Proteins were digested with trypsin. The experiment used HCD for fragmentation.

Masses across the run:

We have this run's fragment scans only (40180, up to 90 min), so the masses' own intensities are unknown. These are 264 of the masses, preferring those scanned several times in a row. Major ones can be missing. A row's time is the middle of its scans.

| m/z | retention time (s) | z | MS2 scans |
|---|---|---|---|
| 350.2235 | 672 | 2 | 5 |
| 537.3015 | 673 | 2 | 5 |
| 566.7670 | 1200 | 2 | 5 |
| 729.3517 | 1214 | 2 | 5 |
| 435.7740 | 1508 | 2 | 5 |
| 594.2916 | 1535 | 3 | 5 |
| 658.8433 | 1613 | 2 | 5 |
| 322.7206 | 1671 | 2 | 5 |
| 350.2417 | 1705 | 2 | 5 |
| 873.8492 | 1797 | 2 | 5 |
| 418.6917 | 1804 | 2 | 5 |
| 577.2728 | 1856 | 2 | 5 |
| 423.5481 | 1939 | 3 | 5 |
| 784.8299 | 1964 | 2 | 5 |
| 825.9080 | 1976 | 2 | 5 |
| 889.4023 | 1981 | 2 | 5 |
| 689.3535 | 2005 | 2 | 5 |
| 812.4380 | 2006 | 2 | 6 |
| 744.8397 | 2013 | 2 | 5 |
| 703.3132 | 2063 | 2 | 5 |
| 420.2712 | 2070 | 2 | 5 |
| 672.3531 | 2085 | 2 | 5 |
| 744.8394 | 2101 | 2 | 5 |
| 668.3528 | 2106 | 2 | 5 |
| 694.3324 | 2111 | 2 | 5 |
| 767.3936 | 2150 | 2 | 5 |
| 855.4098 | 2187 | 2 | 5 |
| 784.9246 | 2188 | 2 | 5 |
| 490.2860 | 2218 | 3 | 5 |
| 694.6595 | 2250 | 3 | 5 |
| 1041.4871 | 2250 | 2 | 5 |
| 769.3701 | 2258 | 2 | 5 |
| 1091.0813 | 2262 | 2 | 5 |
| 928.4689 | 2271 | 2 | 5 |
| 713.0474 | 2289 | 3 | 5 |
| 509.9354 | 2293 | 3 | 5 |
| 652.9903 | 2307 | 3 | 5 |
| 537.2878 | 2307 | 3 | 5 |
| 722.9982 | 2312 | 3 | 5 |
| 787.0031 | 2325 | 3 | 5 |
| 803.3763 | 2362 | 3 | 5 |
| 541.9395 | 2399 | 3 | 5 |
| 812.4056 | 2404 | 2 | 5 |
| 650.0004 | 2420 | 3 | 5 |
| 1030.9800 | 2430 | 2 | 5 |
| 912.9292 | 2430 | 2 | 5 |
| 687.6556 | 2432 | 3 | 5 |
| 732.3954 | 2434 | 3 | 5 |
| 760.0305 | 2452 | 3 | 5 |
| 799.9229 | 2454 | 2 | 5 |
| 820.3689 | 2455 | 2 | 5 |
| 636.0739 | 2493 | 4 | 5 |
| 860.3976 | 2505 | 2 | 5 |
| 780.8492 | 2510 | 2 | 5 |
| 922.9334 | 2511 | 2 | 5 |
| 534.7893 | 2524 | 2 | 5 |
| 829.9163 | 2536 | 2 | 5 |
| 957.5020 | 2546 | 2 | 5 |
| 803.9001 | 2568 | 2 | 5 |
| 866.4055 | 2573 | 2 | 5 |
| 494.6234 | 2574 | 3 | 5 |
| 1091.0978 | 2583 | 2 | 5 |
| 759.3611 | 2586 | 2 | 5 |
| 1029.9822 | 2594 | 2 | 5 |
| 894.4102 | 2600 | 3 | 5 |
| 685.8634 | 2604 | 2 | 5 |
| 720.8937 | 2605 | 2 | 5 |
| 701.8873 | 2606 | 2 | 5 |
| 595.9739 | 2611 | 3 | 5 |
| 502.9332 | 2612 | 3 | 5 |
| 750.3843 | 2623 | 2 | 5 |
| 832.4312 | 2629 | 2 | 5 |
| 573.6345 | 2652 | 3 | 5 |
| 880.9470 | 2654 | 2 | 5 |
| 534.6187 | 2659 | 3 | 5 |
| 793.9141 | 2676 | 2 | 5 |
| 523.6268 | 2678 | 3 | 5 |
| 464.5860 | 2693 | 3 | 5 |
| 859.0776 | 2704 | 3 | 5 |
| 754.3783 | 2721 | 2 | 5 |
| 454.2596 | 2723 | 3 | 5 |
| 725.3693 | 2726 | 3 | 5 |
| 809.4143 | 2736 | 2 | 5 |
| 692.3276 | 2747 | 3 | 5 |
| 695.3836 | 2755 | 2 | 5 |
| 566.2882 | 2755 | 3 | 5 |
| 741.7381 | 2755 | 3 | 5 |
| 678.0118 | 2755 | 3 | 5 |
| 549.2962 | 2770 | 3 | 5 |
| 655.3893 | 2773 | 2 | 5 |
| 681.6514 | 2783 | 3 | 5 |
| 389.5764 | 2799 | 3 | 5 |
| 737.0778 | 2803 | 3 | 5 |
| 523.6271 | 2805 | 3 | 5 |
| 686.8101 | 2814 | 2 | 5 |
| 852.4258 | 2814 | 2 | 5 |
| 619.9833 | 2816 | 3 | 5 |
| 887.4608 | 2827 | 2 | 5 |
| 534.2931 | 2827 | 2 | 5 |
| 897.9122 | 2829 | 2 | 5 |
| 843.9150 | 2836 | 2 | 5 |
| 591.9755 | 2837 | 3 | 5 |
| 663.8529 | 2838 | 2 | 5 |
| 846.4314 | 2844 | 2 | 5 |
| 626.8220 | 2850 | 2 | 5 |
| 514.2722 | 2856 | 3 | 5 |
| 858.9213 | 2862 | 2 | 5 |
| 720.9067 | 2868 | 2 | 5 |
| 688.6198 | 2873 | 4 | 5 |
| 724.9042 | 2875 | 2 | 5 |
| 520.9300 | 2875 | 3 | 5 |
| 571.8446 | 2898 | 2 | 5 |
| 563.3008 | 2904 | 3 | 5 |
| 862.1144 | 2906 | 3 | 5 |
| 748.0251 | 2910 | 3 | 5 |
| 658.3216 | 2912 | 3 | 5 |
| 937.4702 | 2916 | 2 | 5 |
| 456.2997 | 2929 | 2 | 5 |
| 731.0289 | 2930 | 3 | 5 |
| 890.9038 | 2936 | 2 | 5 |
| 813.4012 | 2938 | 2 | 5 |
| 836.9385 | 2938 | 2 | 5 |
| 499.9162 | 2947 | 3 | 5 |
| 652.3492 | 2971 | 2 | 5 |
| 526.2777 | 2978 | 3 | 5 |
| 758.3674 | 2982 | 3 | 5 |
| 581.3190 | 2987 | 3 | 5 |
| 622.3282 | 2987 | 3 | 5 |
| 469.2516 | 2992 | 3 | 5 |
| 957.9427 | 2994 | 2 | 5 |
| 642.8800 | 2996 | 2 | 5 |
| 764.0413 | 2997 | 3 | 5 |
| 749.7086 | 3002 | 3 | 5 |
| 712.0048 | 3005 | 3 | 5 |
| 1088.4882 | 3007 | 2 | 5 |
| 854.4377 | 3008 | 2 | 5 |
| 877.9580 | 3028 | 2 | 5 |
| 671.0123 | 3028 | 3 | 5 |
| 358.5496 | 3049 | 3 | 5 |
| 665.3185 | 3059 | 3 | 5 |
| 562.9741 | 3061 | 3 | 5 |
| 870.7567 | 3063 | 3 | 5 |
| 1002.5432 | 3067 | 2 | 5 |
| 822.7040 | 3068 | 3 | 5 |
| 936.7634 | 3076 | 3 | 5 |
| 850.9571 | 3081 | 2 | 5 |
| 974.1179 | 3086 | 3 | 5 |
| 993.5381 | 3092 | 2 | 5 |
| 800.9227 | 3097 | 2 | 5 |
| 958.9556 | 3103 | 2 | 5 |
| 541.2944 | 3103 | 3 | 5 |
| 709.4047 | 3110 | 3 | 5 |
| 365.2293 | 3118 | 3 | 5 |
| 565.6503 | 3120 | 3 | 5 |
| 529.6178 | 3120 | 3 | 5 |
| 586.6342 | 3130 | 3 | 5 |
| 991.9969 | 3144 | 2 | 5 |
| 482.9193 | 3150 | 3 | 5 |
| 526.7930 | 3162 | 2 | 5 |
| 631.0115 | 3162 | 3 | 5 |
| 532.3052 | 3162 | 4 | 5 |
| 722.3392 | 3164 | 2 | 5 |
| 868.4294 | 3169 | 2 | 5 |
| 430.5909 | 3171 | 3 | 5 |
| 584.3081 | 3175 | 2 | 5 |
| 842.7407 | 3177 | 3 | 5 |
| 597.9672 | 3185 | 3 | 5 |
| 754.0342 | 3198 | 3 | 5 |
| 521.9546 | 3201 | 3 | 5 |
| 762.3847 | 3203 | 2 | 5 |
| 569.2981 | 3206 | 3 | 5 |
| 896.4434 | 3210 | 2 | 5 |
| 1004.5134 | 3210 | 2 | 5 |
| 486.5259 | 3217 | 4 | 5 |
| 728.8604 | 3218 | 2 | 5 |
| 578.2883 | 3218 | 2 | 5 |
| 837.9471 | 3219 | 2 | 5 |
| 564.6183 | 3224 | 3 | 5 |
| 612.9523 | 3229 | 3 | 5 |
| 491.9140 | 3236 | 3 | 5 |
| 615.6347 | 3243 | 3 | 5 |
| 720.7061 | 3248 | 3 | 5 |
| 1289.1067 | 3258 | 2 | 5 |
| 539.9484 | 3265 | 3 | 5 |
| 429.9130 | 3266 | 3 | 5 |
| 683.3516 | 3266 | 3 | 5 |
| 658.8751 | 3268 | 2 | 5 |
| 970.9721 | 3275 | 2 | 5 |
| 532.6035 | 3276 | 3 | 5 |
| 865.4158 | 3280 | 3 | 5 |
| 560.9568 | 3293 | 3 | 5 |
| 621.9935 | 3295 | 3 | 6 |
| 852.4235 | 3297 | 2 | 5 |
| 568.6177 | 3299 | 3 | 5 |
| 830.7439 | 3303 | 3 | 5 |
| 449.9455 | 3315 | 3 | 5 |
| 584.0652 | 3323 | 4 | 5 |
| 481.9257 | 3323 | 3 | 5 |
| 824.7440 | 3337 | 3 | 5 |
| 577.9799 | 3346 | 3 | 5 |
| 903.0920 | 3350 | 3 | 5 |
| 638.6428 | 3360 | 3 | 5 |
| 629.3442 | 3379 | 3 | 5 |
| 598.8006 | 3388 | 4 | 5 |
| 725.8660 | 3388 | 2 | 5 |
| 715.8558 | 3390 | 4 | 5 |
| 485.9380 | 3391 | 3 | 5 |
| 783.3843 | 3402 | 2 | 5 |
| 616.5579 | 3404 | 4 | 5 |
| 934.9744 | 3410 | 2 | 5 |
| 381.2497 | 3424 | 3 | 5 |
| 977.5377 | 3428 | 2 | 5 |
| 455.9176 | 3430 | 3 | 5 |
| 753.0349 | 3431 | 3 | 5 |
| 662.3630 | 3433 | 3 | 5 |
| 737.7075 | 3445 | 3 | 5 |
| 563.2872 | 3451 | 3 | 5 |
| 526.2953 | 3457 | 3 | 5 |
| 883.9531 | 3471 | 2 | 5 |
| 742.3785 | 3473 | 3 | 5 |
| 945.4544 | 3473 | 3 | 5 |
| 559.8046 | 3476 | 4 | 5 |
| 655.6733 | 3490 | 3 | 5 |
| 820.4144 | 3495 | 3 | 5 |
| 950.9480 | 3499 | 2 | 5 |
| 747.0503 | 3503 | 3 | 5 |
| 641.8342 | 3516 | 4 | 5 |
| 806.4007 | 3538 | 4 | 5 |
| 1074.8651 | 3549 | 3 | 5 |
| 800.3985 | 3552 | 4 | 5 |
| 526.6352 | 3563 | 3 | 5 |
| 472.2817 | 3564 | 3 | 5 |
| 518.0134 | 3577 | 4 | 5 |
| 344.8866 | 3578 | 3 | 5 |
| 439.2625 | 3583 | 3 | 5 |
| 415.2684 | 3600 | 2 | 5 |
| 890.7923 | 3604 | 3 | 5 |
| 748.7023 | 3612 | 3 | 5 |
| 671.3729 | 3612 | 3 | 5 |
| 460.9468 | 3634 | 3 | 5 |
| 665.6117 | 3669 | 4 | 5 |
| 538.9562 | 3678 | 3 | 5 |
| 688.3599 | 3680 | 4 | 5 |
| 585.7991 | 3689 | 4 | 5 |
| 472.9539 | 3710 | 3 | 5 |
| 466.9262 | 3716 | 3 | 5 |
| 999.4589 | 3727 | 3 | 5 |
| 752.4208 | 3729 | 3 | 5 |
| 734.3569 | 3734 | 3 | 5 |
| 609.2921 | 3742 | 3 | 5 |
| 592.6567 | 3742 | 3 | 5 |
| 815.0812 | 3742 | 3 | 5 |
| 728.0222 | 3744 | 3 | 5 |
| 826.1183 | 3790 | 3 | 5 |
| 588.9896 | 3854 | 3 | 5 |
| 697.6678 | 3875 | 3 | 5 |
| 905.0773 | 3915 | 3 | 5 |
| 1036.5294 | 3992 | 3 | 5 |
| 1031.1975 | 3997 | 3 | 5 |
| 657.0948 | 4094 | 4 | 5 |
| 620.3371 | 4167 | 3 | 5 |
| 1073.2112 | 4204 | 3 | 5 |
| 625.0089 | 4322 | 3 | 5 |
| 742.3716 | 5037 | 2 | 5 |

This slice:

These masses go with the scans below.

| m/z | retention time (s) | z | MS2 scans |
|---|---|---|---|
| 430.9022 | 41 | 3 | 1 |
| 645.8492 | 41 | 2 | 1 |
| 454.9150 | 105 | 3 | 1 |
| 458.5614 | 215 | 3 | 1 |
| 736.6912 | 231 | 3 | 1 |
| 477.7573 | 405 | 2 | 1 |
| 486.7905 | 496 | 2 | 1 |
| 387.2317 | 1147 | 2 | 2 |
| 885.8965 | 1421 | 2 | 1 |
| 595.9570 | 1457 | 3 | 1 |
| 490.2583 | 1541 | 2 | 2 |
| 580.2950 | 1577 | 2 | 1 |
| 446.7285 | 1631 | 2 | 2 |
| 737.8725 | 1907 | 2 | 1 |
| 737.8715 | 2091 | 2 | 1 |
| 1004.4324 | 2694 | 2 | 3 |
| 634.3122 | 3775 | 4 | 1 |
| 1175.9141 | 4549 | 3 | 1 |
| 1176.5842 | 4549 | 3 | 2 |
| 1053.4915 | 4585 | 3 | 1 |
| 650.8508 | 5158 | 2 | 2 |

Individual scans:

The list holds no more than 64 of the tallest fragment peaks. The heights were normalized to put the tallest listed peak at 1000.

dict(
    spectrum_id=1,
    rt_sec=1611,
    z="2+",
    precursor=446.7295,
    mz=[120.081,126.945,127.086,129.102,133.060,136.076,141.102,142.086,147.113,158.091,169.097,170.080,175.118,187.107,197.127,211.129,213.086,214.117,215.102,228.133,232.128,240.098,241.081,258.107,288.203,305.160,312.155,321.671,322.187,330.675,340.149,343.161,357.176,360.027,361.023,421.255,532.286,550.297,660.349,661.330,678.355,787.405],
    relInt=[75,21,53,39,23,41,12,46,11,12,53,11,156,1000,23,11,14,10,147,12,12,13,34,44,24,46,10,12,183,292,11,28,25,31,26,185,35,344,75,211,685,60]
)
Interpreted peaks:
F immonium 120.081
y1-17 158.091
y1 175.118
a2 187.107
b2 215.102
internal VQ 228.133
internal QE-18 240.098
internal QE 258.107
y2-17 305.160
y2 322.187
y5-18^2 330.675
b3 343.161
internal VQE 357.176
y3 421.255
y4-18 532.286
y4 550.297
y5-18 660.349
y5-17 661.330
y5 678.355
Candidates:
* DVQEVFR (99%)

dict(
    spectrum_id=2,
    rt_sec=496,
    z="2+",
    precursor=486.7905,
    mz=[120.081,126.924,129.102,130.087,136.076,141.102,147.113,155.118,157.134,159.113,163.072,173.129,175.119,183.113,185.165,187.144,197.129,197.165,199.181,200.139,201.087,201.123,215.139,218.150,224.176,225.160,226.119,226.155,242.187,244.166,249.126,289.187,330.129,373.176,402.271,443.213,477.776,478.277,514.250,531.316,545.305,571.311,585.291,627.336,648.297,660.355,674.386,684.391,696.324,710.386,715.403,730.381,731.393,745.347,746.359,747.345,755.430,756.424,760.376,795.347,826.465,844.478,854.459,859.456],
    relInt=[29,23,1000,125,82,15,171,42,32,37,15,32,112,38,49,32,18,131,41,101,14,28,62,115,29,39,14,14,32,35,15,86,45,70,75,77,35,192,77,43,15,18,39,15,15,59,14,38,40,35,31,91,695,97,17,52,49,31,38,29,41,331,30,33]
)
Interpreted peaks:
y1-18 129.102
y1-17 130.087
y1 147.113
y2-18 200.139
internal AE 201.087
y2-17 201.123
y2 218.150
b2-18 224.176
b2-17 225.160
b2 242.187
y3 289.187
internal AEE 330.129
y4 402.271
internal IAEE 443.213
parent-17^2 478.277
y5 531.316
b5 571.311
y6 660.355
b6 684.391
y7 731.393
b7 755.430
b8 826.465
y8 844.478
Candidates:
* KIAEEIAAK (99%)

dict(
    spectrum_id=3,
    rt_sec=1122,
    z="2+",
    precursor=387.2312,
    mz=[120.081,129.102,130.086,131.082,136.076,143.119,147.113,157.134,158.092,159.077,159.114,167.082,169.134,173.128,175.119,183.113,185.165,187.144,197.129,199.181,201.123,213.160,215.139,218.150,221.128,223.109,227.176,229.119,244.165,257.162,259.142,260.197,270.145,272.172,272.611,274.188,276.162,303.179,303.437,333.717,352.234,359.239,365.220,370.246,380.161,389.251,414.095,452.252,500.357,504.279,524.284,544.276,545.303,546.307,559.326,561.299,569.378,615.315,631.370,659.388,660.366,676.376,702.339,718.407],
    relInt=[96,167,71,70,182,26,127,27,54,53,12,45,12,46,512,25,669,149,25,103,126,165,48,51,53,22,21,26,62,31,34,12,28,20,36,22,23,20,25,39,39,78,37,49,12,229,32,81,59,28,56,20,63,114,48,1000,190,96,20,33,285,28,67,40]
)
Interpreted peaks:
y1-17 158.092
y1 175.119
a2 185.165
internal LT-28 187.144
internal LT-18 197.129
internal DL-28 201.123
b2 213.160
internal LT 215.139
internal DL 229.119
y2-17 259.142
y3 389.251
y4 504.279
y5-17 544.276
y5 561.299
y6 660.366
Candidates:
* LVGDLTR (95%)

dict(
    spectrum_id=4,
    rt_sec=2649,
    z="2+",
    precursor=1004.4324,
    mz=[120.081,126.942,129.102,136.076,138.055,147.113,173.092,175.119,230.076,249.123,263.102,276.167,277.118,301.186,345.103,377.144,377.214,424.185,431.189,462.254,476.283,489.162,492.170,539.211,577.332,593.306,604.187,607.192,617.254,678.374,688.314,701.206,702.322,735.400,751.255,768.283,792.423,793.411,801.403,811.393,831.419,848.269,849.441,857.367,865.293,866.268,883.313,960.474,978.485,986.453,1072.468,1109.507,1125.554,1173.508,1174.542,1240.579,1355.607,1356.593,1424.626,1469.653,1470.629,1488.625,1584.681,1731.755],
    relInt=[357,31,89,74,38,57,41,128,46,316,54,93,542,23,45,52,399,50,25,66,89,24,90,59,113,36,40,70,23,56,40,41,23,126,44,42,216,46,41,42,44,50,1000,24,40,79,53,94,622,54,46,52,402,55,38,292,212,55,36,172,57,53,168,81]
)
Interpreted peaks:
F immonium 120.081
y1-18 129.102
Y immonium 136.076
y1 147.113
a2 249.123
b2 277.118
b4-18 431.189
y4 462.254
b6-18 617.254
y6 811.393
y15-18^2 857.367
y8 1072.468
y9 1173.508
y11-18 1355.607
y11-17 1356.593
y12-64 1424.626
y12-18 1470.629
y12 1488.625
y15 1731.755
Candidates:
* FETAADEATNM(+15.99)WYSEVK (90%)

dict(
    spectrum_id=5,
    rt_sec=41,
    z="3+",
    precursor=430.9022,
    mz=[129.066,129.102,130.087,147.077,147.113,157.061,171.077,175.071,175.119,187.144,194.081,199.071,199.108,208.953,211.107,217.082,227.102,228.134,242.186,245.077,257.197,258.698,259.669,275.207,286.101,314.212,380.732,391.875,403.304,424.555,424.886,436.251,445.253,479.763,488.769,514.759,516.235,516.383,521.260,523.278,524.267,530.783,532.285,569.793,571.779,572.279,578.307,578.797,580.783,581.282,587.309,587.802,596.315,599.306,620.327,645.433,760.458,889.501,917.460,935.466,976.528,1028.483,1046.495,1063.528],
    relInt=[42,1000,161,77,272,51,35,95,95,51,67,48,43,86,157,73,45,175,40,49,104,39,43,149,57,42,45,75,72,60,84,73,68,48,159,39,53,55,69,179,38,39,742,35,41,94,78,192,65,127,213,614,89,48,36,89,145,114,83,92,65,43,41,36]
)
Interpreted peaks:
y1-18 129.102
y1-17 130.087
internal SS-28 147.077
y1 147.113
internal SS-18 157.061
internal SS 175.071
internal SE-18 199.071
b2-17 211.107
internal SE 217.082
b2 228.134
internal LK 242.186
internal ED 245.077
y2-18 257.197
y4^2 258.698
y2 275.207
y5-18^2 314.212
y6^2 380.732
y3 403.304
y7-18^2 436.251
y7^2 445.253
y8-18^2 479.763
y8^2 488.769
y4 516.383
y9-18^2 523.278
y9^2 532.285
y10-18^2 587.309
y10-17^2 587.802
y10^2 596.315
y5 645.433
y6 760.458
y7 889.501
y8 976.528
Candidates:
* VQSSEDELKKK (99%)

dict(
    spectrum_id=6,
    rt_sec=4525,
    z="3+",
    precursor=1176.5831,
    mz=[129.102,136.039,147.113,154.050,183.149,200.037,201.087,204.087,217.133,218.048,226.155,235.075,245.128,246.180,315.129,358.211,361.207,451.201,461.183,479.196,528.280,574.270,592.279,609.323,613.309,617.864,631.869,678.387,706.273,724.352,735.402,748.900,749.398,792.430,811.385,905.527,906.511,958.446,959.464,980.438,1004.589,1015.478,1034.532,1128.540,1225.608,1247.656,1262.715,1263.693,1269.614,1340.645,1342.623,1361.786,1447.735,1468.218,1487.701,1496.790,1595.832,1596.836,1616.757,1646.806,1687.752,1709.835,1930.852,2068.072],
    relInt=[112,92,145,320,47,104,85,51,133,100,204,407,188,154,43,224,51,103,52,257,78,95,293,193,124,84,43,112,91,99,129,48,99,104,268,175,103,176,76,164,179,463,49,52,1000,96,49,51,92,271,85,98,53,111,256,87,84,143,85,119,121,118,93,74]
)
Interpreted peaks:
y1-18 129.102
y1 147.113
internal EA 201.087
internal PF-28 217.133
internal PK 226.155
b2 235.075
internal PF 245.128
y2 246.180
internal GGEA 315.129
internal PFL 358.211
y3 361.207
a4 451.201
b4-18 461.183
b4 479.196
b5-64 528.280
b5-18 574.270
b5 592.279
y5 609.323
y11^2 613.309
y6 724.352
b14^2 748.900
b14^2 13C 749.398
y7 811.385
y8 958.446
y9 1015.478
y11 1225.608
y12 1340.645
y13 1487.701
b14 1496.790
y14 1616.757
y18 1930.852
Candidates:
* SM(+15.99)PFLPKPQNLGGLVGGEAEFDPLGFSDTFDVK via the M+2 peak (90%)
* SM(+15.99)PFLPKPQN(+0.98)LGGLVGGEAEFDPLGFSDTFDVK via the M+1 peak (5%)

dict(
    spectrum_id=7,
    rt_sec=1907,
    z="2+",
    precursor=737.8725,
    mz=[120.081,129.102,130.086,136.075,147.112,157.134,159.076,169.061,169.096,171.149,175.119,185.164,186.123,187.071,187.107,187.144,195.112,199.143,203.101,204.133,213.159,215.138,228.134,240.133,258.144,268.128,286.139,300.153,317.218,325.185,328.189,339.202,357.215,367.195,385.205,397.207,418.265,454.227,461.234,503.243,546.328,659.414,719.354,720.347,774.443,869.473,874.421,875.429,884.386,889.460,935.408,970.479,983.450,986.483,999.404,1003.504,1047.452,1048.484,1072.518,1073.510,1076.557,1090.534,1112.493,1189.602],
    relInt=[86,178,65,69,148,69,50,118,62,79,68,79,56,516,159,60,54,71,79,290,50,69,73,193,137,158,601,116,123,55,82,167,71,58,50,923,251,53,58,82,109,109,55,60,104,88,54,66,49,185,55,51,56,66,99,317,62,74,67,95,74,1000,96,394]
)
Interpreted peaks:
y1-18 129.102
y1-17 130.086
y1 147.112
a2 159.076
b2-18 169.061
internal VV-28 171.149
y2-18 186.123
b2 187.071
y2-17 187.107
internal TL-28 187.144
internal VV 199.143
y2 204.133
internal TL 215.138
a3 258.144
b3-18 268.128
b3 286.139
y3 317.218
a4 357.215
b4-18 367.195
b4 385.205
y4 418.265
b5-18 454.227
y5 546.328
y8 889.460
y9-17 986.483
y9 1003.504
y10-18 1072.518
y10-17 1073.510
y10 1090.534
y11 1189.602
Candidates:
* EGVVSNDDLQTLGK (99%)

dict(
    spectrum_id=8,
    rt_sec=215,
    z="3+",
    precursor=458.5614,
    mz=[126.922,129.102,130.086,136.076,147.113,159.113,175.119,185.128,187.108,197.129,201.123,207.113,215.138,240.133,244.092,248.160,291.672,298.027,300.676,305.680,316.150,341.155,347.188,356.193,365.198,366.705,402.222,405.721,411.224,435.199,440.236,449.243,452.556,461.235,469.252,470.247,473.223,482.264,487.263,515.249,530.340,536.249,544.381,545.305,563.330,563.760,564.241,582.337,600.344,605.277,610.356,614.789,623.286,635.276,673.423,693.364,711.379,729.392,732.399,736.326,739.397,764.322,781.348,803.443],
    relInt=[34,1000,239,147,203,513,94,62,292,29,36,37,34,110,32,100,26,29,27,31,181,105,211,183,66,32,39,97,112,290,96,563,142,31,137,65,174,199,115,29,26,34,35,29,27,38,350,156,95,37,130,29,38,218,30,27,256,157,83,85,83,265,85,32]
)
Interpreted peaks:
y1-18 129.102
y1-17 130.086
Y immonium 136.076
y1 147.113
y2 248.160
y5^2 305.680
y7^2 405.721
y3 411.224
b3 435.199
parent-18^3 452.556
y8-18^2 461.235
y8^2 470.247
b8-18^2 473.223
y4 482.264
a4 536.249
b9^2 563.760
b4 564.241
b10-18^2 605.277
y5 610.356
b5 635.276
a6 736.326
y6 739.397
b6 764.322
Candidates:
* RYDEAEKAYTK (99%)

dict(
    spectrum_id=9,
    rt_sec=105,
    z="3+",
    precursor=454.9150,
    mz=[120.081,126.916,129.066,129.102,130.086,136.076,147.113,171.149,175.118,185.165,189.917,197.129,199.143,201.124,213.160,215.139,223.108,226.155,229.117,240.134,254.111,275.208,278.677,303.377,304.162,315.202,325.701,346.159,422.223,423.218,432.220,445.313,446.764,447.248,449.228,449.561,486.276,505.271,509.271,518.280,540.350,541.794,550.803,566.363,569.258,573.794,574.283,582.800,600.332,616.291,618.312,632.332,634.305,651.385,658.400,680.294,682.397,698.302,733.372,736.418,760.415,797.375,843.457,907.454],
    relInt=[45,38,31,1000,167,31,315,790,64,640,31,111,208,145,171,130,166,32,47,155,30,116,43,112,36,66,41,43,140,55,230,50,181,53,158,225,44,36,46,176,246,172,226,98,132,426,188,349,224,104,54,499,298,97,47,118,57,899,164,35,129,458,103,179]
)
Interpreted peaks:
y1-18 129.102
y1-17 130.086
y1 147.113
a2 171.149
b2 199.143
y2 275.208
y5-18^2 278.677
y4 445.313
y9-64^2 486.276
y9-18^2 509.271
y9^2 518.280
y10-64^2 550.803
y10-18^2 573.794
y10-17^2 574.283
y10^2 582.800
y11-64^2 600.332
y11^2 632.332
y7 760.415
y8-64 843.457
y8 907.454
Candidates:
* VVEKM(+15.99)GEEGLKK (99%)

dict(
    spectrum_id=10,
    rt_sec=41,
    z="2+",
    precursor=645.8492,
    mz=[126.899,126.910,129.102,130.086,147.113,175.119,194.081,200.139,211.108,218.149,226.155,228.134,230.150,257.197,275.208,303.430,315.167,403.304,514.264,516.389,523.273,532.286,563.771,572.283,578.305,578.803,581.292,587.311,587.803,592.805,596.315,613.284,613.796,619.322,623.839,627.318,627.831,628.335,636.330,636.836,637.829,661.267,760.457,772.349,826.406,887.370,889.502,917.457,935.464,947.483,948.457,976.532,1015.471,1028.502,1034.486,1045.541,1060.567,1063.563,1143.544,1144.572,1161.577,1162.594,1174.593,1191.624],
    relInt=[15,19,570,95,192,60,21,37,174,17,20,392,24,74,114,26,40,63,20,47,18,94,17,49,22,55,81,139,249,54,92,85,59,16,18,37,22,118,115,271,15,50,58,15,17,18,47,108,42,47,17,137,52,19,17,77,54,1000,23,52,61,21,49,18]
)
The same neutral mass as scan 5, in a different charge state and at about the same time. The peaks in common include that scan's y2, y3, y4, y6, y7, y8, y9^2 and y10^2.
Interpreted peaks:
y1-18 129.102
y1-17 130.086
y1 147.113
a2 200.139
b2-17 211.108
b2 228.134
y2-18 257.197
y2 275.208
b3 315.167
y3 403.304
y4 516.389
y9^2 532.286
y10-18^2 587.311
y10-17^2 587.803
y10^2 596.315
y6 760.457
y7 889.502
y8 976.532
y9 1063.563
y10-17 1174.593
y10 1191.624
Candidates:
* VQSSEDELKKK (99%)

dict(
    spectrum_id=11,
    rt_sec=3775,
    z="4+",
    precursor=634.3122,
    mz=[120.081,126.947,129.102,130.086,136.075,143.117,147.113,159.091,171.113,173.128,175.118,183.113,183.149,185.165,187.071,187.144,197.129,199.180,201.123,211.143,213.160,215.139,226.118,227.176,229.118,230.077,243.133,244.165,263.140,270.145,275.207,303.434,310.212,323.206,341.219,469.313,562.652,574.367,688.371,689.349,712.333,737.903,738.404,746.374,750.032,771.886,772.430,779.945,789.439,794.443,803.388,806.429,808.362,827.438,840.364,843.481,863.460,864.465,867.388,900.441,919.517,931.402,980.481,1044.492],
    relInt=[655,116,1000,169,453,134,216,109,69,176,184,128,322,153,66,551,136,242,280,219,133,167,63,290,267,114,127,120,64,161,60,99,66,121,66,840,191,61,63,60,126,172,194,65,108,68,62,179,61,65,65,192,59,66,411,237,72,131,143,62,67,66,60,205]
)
Interpreted peaks: nothing assigned
Candidates: unidentified

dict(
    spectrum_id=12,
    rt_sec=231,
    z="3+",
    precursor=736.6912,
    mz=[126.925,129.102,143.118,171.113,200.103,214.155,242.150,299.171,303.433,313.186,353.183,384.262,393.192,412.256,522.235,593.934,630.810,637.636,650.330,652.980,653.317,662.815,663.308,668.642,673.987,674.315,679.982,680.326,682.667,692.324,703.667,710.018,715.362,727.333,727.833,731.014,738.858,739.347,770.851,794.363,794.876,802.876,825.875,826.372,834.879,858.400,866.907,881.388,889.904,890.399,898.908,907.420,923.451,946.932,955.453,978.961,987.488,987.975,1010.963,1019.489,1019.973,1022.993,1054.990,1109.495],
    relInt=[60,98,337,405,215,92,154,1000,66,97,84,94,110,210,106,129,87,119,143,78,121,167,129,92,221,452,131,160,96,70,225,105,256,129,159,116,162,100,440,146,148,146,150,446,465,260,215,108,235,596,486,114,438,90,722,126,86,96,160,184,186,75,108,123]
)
Interpreted peaks:
a2 143.118
b2 171.113
internal AQ 200.103
internal QL-28 214.155
internal QL 242.150
b3 299.171
internal AQL 313.186
a4 384.262
y3 393.192
b4 412.256
y4 522.235
y11-64^2 630.810
y5 650.330
y11^2 662.815
y18^3 703.667
parent-64^3 715.362
y12^2 727.333
y12^2 13C 727.833
parent-17^3 731.014
y13^2 770.851
y14-64^2 802.876
y14-18^2 825.875
y14-17^2 826.372
y14^2 834.879
y15-64^2 866.907
y15-18^2 889.904
y7-17 890.399
y15^2 898.908
y7 907.420
y16-64^2 923.451
y16-17^2 946.932
y16^2 955.453
y17-17^2 1010.963
y17^2 1019.489
y18-64^2 1022.993
y18^2 1054.990
y9 1109.495
Candidates:
* VAQLQQSESKSDQEKEAM(+15.99)R (99%)

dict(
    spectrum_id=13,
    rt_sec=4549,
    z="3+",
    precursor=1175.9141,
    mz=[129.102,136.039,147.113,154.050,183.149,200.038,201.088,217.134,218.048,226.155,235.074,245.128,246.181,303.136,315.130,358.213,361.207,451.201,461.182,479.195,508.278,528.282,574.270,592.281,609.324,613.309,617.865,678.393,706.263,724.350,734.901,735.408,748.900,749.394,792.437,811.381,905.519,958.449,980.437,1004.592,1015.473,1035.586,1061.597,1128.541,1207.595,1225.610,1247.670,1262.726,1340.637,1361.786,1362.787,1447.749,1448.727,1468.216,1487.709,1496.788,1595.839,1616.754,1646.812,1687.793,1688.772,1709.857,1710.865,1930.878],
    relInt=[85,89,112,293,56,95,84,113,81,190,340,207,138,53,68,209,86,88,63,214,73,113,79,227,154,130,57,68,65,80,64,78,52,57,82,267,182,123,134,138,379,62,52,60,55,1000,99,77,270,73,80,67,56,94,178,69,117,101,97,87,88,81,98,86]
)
Interpreted peaks:
y1-18 129.102
y1 147.113
internal EA 201.088
internal PF-28 217.134
internal PK 226.155
b2 235.074
internal PF 245.128
y2 246.181
internal GGEA 315.130
internal PFL 358.213
y3 361.207
a4 451.201
b4-18 461.182
b4 479.195
y4 508.278
b5-64 528.282
b5-18 574.270
b5 592.281
y5 609.324
y11^2 613.309
internal PKPQNL 678.393
y6 724.350
b14^2 748.900
y7 811.381
y8 958.449
y9 1015.473
y10 1128.541
y11-18 1207.595
y11 1225.610
y12 1340.637
y13 1487.709
b14 1496.788
b15 1595.839
y14 1616.754
y15 1687.793
y32-18^2 1710.865
y18 1930.878
Candidates:
* SM(+15.99)PFLPKPQNLGGLVGGEAEFDPLGFSDTFDVK (99%)

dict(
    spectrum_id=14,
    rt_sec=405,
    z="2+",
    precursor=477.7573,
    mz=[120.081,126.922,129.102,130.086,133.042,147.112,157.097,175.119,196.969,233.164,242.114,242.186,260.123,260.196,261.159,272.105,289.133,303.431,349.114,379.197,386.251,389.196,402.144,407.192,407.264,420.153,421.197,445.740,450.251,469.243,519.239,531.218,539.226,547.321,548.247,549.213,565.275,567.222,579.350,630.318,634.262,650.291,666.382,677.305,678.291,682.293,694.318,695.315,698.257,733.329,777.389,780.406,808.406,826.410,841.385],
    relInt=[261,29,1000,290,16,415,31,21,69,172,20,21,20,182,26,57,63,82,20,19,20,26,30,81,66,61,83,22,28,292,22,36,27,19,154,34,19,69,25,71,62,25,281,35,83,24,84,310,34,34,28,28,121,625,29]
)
Interpreted peaks:
F immonium 120.081
y1-18 129.102
y1-17 130.086
C(cam) immonium 133.042
y1 147.112
internal FI-28 233.164
internal STA-18 242.114
y2-18 242.186
internal STA 260.123
y2 260.196
internal FI 261.159
b2-17 272.105
b2 289.133
internal C(+57.02)ST 349.114
internal STAF 407.192
y3 407.264
internal C(+57.02)STA 420.153
parent-17^2 469.243
b5-17 531.218
b5 548.247
y5 579.350
y6 666.382
b6-18 677.305
b6-17 678.291
b6 695.315
a7 780.406
b7 808.406
y7 826.410
Candidates:
* KC(+57.02)STAFIK (99%)

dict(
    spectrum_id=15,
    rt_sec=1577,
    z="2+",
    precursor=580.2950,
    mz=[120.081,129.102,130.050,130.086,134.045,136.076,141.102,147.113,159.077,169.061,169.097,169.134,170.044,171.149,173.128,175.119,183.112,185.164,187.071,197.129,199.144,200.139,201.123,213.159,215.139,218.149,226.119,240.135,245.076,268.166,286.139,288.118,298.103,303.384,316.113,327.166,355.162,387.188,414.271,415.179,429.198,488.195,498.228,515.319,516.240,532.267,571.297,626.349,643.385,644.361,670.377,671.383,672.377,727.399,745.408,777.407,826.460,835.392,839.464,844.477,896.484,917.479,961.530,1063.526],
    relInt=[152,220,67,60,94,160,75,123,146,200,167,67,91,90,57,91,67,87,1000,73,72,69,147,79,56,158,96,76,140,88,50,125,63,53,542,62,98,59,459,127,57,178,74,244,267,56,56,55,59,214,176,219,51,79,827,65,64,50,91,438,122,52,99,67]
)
Interpreted peaks:
y1-18 129.102
b1 130.050
y1-17 130.086
y1 147.113
a2 159.077
b2-18 169.061
internal PV-28 169.134
b2 187.071
internal PV 197.129
y2-18 200.139
y2-17 201.123
y2 218.149
internal PVA 268.166
internal GEV 286.139
a3 288.118
b3-18 298.103
b3 316.113
a4 387.188
y4 414.271
b4 415.179
internal TETP 429.198
y5 515.319
y6-18 626.349
y6 644.361
y7-18 727.399
y7 745.408
y8-18 826.460
y8 844.477
Candidates:
* (+42.01)-SGEVTETPVAK (99%)

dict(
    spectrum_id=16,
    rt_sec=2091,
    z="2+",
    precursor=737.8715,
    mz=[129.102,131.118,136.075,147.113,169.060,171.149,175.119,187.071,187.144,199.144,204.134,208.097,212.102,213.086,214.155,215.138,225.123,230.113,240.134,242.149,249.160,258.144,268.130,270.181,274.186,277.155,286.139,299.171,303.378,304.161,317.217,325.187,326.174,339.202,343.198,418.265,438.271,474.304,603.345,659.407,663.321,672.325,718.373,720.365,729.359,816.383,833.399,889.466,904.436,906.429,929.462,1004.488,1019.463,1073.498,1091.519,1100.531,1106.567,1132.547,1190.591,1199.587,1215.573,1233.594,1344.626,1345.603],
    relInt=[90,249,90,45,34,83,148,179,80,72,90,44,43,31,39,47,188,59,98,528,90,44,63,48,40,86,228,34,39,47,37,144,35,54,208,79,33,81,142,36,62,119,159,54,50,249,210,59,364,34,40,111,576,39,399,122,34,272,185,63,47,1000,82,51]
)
The same precursor as scan 7, but 3 min later. The peaks in common include scan 7's b2, b3, y1, y2, y3, y4 and y8.
Interpreted peaks:
y1-18 129.102
y1 147.113
b2-18 169.060
b2 187.071
y2 204.134
a3 258.144
b3-18 268.130
b3 286.139
y3 317.217
y4 418.265
y6 659.407
parent-17^2 729.359
y8 889.466
Candidates:
* EGVVSNDDLQTLGK (90%)

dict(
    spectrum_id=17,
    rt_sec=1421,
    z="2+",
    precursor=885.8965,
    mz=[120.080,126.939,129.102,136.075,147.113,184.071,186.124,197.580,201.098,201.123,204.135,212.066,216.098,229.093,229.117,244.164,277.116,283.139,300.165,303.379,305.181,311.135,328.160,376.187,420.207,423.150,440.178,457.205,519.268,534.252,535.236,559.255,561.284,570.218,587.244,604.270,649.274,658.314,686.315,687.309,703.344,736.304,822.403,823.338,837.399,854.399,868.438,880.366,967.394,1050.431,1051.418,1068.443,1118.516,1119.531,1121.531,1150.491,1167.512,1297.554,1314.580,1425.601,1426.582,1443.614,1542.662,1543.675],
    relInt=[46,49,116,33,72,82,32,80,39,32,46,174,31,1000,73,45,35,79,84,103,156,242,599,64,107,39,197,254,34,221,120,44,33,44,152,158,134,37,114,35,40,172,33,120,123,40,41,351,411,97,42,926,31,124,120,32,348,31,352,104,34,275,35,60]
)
Interpreted peaks:
F immonium 120.080
y1-18 129.102
y1 147.113
y2-18 186.124
a2 201.098
internal VT 201.123
y2 204.135
b2-17 212.066
b2 229.093
internal VE 229.117
internal EF 277.116
a3 300.165
y3 305.181
b3-17 311.135
b3 328.160
internal VEF 376.187
y4 420.207
b4-17 440.178
b4 457.205
y5 534.252
b5-17 587.244
b5 604.270
y6 649.274
b6-17 686.315
b6 703.344
y7 736.304
y8 823.338
y9 880.366
y10 967.394
y11-18 1050.431
y11-17 1051.418
y11 1068.443
y12-17 1150.491
y12 1167.512
y13-17 1297.554
y13 1314.580
y14-18 1425.601
y14-17 1426.582
y14 1443.614
y15 1542.662
y15 13C 1543.675
Candidates:
* NNVEFVTSGSSN(+0.98)NDTGK (60%)
* NNVEFVTSGSSNN(+0.98)DTGK (40%)

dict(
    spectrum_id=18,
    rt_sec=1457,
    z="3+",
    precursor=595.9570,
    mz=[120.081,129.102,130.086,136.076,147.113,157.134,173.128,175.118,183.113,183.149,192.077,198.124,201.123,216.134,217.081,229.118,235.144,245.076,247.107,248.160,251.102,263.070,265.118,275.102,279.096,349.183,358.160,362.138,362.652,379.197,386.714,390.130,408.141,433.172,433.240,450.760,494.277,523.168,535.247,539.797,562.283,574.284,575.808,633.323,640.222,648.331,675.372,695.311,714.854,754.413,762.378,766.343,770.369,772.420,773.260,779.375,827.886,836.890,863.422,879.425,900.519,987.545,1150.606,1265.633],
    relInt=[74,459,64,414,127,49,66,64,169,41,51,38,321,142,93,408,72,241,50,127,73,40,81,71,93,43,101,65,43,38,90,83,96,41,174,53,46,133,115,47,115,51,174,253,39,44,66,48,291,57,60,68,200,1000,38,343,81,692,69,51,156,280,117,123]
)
Interpreted peaks:
y1-18 129.102
y1-17 130.086
Y immonium 136.076
y1 147.113
internal SK-18 198.124
a2 201.123
internal SK 216.134
internal DE-28 217.081
b2 229.118
internal DE 245.076
y2 248.160
internal YS 251.102
internal YD 279.096
b3 358.160
internal YSK 379.197
y7^2 386.714
internal DEY-18 390.130
internal DEY 408.141
y4 433.240
y8^2 450.760
y9^2 494.277
internal DEYD 523.168
y5 562.283
y10^2 575.808
y11^2 633.323
y6 675.372
y12^2 714.854
y7-18 754.413
y13-18^2 770.369
y7 772.420
y13^2 779.375
y14-18^2 827.886
y14^2 836.890
y8 900.519
y9 987.545
y10 1150.606
y11 1265.633
Candidates:
* IDEYDYSKPLEGQTK (99%)

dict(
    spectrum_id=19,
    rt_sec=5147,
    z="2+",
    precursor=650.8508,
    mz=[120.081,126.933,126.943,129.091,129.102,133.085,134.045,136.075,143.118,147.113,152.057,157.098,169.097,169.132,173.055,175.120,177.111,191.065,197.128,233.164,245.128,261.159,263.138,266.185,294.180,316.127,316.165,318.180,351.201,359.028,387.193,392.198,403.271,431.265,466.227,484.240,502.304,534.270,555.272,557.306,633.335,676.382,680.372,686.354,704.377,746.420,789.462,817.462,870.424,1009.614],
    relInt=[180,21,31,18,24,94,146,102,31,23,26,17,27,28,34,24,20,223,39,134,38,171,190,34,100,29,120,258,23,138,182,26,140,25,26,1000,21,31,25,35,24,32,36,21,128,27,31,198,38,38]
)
Interpreted peaks:
F immonium 120.081
internal VG-28 129.102
y1 134.045
internal VG 157.098
internal AP 169.097
internal PV-28 169.132
y2-18 173.055
y2 191.065
internal PV 197.128
a2 233.164
internal PF 245.128
b2 261.159
internal PPV 294.180
internal PFA 316.165
b3 318.180
internal PPVG 351.201
y4 387.193
a4 403.271
b4 431.265
y5-18 466.227
y5 484.240
y6 555.272
b7 746.420
a8 789.462
b8 817.462
y9 870.424
Candidates:
* FLGIPFAAPPVGD (99%)

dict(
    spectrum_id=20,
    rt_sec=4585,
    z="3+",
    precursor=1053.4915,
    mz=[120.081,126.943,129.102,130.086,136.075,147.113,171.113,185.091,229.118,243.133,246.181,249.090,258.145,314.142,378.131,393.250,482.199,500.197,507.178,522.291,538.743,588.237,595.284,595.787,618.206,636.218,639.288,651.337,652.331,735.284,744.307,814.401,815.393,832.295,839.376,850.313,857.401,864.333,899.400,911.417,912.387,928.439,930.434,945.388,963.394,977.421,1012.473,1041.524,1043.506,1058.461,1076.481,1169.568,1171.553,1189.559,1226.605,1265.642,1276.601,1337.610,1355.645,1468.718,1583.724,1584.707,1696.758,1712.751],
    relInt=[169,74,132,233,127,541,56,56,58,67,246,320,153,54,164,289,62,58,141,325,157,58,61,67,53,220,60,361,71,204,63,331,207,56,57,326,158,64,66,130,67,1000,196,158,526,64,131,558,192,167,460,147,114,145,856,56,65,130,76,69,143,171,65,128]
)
Interpreted peaks:
F immonium 120.081
y1-18 129.102
y1-17 130.086
Y immonium 136.075
y1 147.113
internal GL 171.113
internal EV 229.118
internal LE 243.133
y2 246.181
internal LSG 258.145
b3 378.131
y3 393.250
b4 507.178
y4 522.291
b5-18 618.206
b5 636.218
y5 651.337
b6 735.284
y6 814.401
b7-18 832.295
b7 850.313
b8-64 899.400
y7-17 911.417
y7 928.439
b8-18 945.388
b8 963.394
y8 1041.524
b9-18 1058.461
b9 1076.481
y9 1169.568
b10-18 1171.553
b10 1189.559
y10 1226.605
b11 1276.601
y12 1468.718
y13 1583.724
y14 1712.751
Candidates:
* M(+15.99)SE(+14.02)EEVDLLLSGLEDNQGQINYEEFVK (70%)
* M(+15.99)SEE(+14.02)EVDLLLSGLEDNQGQINYEEFVK (5%)
* something unlisted (25%)

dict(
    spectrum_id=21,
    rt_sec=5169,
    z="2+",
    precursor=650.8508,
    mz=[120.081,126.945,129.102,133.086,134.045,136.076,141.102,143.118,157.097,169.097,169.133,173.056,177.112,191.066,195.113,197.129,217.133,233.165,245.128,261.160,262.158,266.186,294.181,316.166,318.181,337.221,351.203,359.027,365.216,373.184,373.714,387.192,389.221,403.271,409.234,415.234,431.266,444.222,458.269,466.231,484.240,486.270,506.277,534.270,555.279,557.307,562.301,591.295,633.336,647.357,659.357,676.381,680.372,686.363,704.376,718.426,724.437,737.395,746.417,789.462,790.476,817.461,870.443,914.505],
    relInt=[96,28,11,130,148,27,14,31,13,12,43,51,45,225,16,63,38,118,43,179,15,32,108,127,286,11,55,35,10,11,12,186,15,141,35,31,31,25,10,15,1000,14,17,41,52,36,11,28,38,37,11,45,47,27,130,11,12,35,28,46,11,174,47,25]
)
The same precursor as scan 19 and at about the same time. Shared peaks include that scan's b7, b8, y1, y2, y4, y5, y6 and y9.
Interpreted peaks:
F immonium 120.081
internal VG-28 129.102
y1 134.045
internal AP-28 141.102
internal VG 157.097
internal AP 169.097
internal PV-28 169.133
y2-18 173.056
y2 191.066
internal PP 195.113
internal PV 197.129
internal PF-28 217.133
a2 233.165
internal PF 245.128
b2 261.160
internal PPV 294.181
internal PFA 316.166
b3 318.181
internal PPVG 351.203
internal APPV 365.216
y4 387.192
a4 403.271
internal GIPF 415.234
b4 431.266
y5-18 466.231
y5 484.240
y6 555.279
a7 718.426
b7 746.417
a8 789.462
b8 817.461
y9 870.443
b9 914.505
Candidates:
* FLGIPFAAPPVGD (99%)

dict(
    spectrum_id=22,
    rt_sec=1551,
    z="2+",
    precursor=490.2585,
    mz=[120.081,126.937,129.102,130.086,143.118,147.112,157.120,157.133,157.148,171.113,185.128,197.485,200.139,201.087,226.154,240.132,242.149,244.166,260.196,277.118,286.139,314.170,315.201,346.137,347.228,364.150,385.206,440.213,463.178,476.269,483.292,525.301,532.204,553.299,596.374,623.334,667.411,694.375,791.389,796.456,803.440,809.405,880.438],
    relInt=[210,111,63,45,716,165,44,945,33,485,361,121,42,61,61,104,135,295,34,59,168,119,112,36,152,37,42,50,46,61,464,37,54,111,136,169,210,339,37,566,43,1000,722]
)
Interpreted peaks:
F immonium 120.081
y1-18 129.102
y1-17 130.086
a2 143.118
y1 147.112
b2 171.113
y2 260.196
internal FE 277.118
b3 286.139
internal FES-18 346.137
y3 347.228
internal FES 364.150
internal DAFE 463.178
y4 476.269
y5 623.334
y6 694.375
y7-18 791.389
y7 809.405
y8 880.438
Candidates:
* VADAFESIK (99%)
Another precursor seems to contribute: AIEALPAAPK [z=2] - b2 185.128, y2 244.166, b3 314.170, y3 315.201, b4 385.206, y5 483.292, y6 596.374, y7 667.411, y8 796.456

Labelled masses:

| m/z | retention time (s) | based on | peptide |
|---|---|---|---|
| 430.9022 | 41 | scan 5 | VQSSEDELKKK |
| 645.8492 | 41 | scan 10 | VQSSEDELKKK |
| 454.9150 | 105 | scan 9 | VVEKM(+15.99)GEEGLKK |
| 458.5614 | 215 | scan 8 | RYDEAEKAYTK |
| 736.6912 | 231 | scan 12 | VAQLQQSESKSDQEKEAM(+15.99)R |
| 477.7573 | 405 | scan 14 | KC(+57.02)STAFIK |
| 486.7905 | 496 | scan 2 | KIAEEIAAK |
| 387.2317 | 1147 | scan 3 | LVGDLTR |
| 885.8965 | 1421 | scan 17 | NNVEFVTSGSSN(+0.98)NDTGK (site uncertain) |
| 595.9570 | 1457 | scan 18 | IDEYDYSKPLEGQTK |
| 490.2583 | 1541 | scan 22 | VADAFESIK |
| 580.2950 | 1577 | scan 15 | (+42.01)-SGEVTETPVAK |
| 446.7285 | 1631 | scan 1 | DVQEVFR |
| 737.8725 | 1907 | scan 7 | EGVVSNDDLQTLGK |
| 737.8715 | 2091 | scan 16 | EGVVSNDDLQTLGK |
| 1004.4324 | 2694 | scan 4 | FETAADEATNM(+15.99)WYSEVK |
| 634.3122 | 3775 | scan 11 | unlabelled |
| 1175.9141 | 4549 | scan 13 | SM(+15.99)PFLPKPQNLGGLVGGEAEFDPLGFSDTFDVK |
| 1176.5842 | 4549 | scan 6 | SM(+15.99)PFLPKPQNLGGLVGGEAEFDPLGFSDTFDVK via the M+2 peak |
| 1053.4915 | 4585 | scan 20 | M(+15.99)SE(+14.02)EEVDLLLSGLEDNQGQINYEEFVK (uncertain) |
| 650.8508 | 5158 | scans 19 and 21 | FLGIPFAAPPVGD |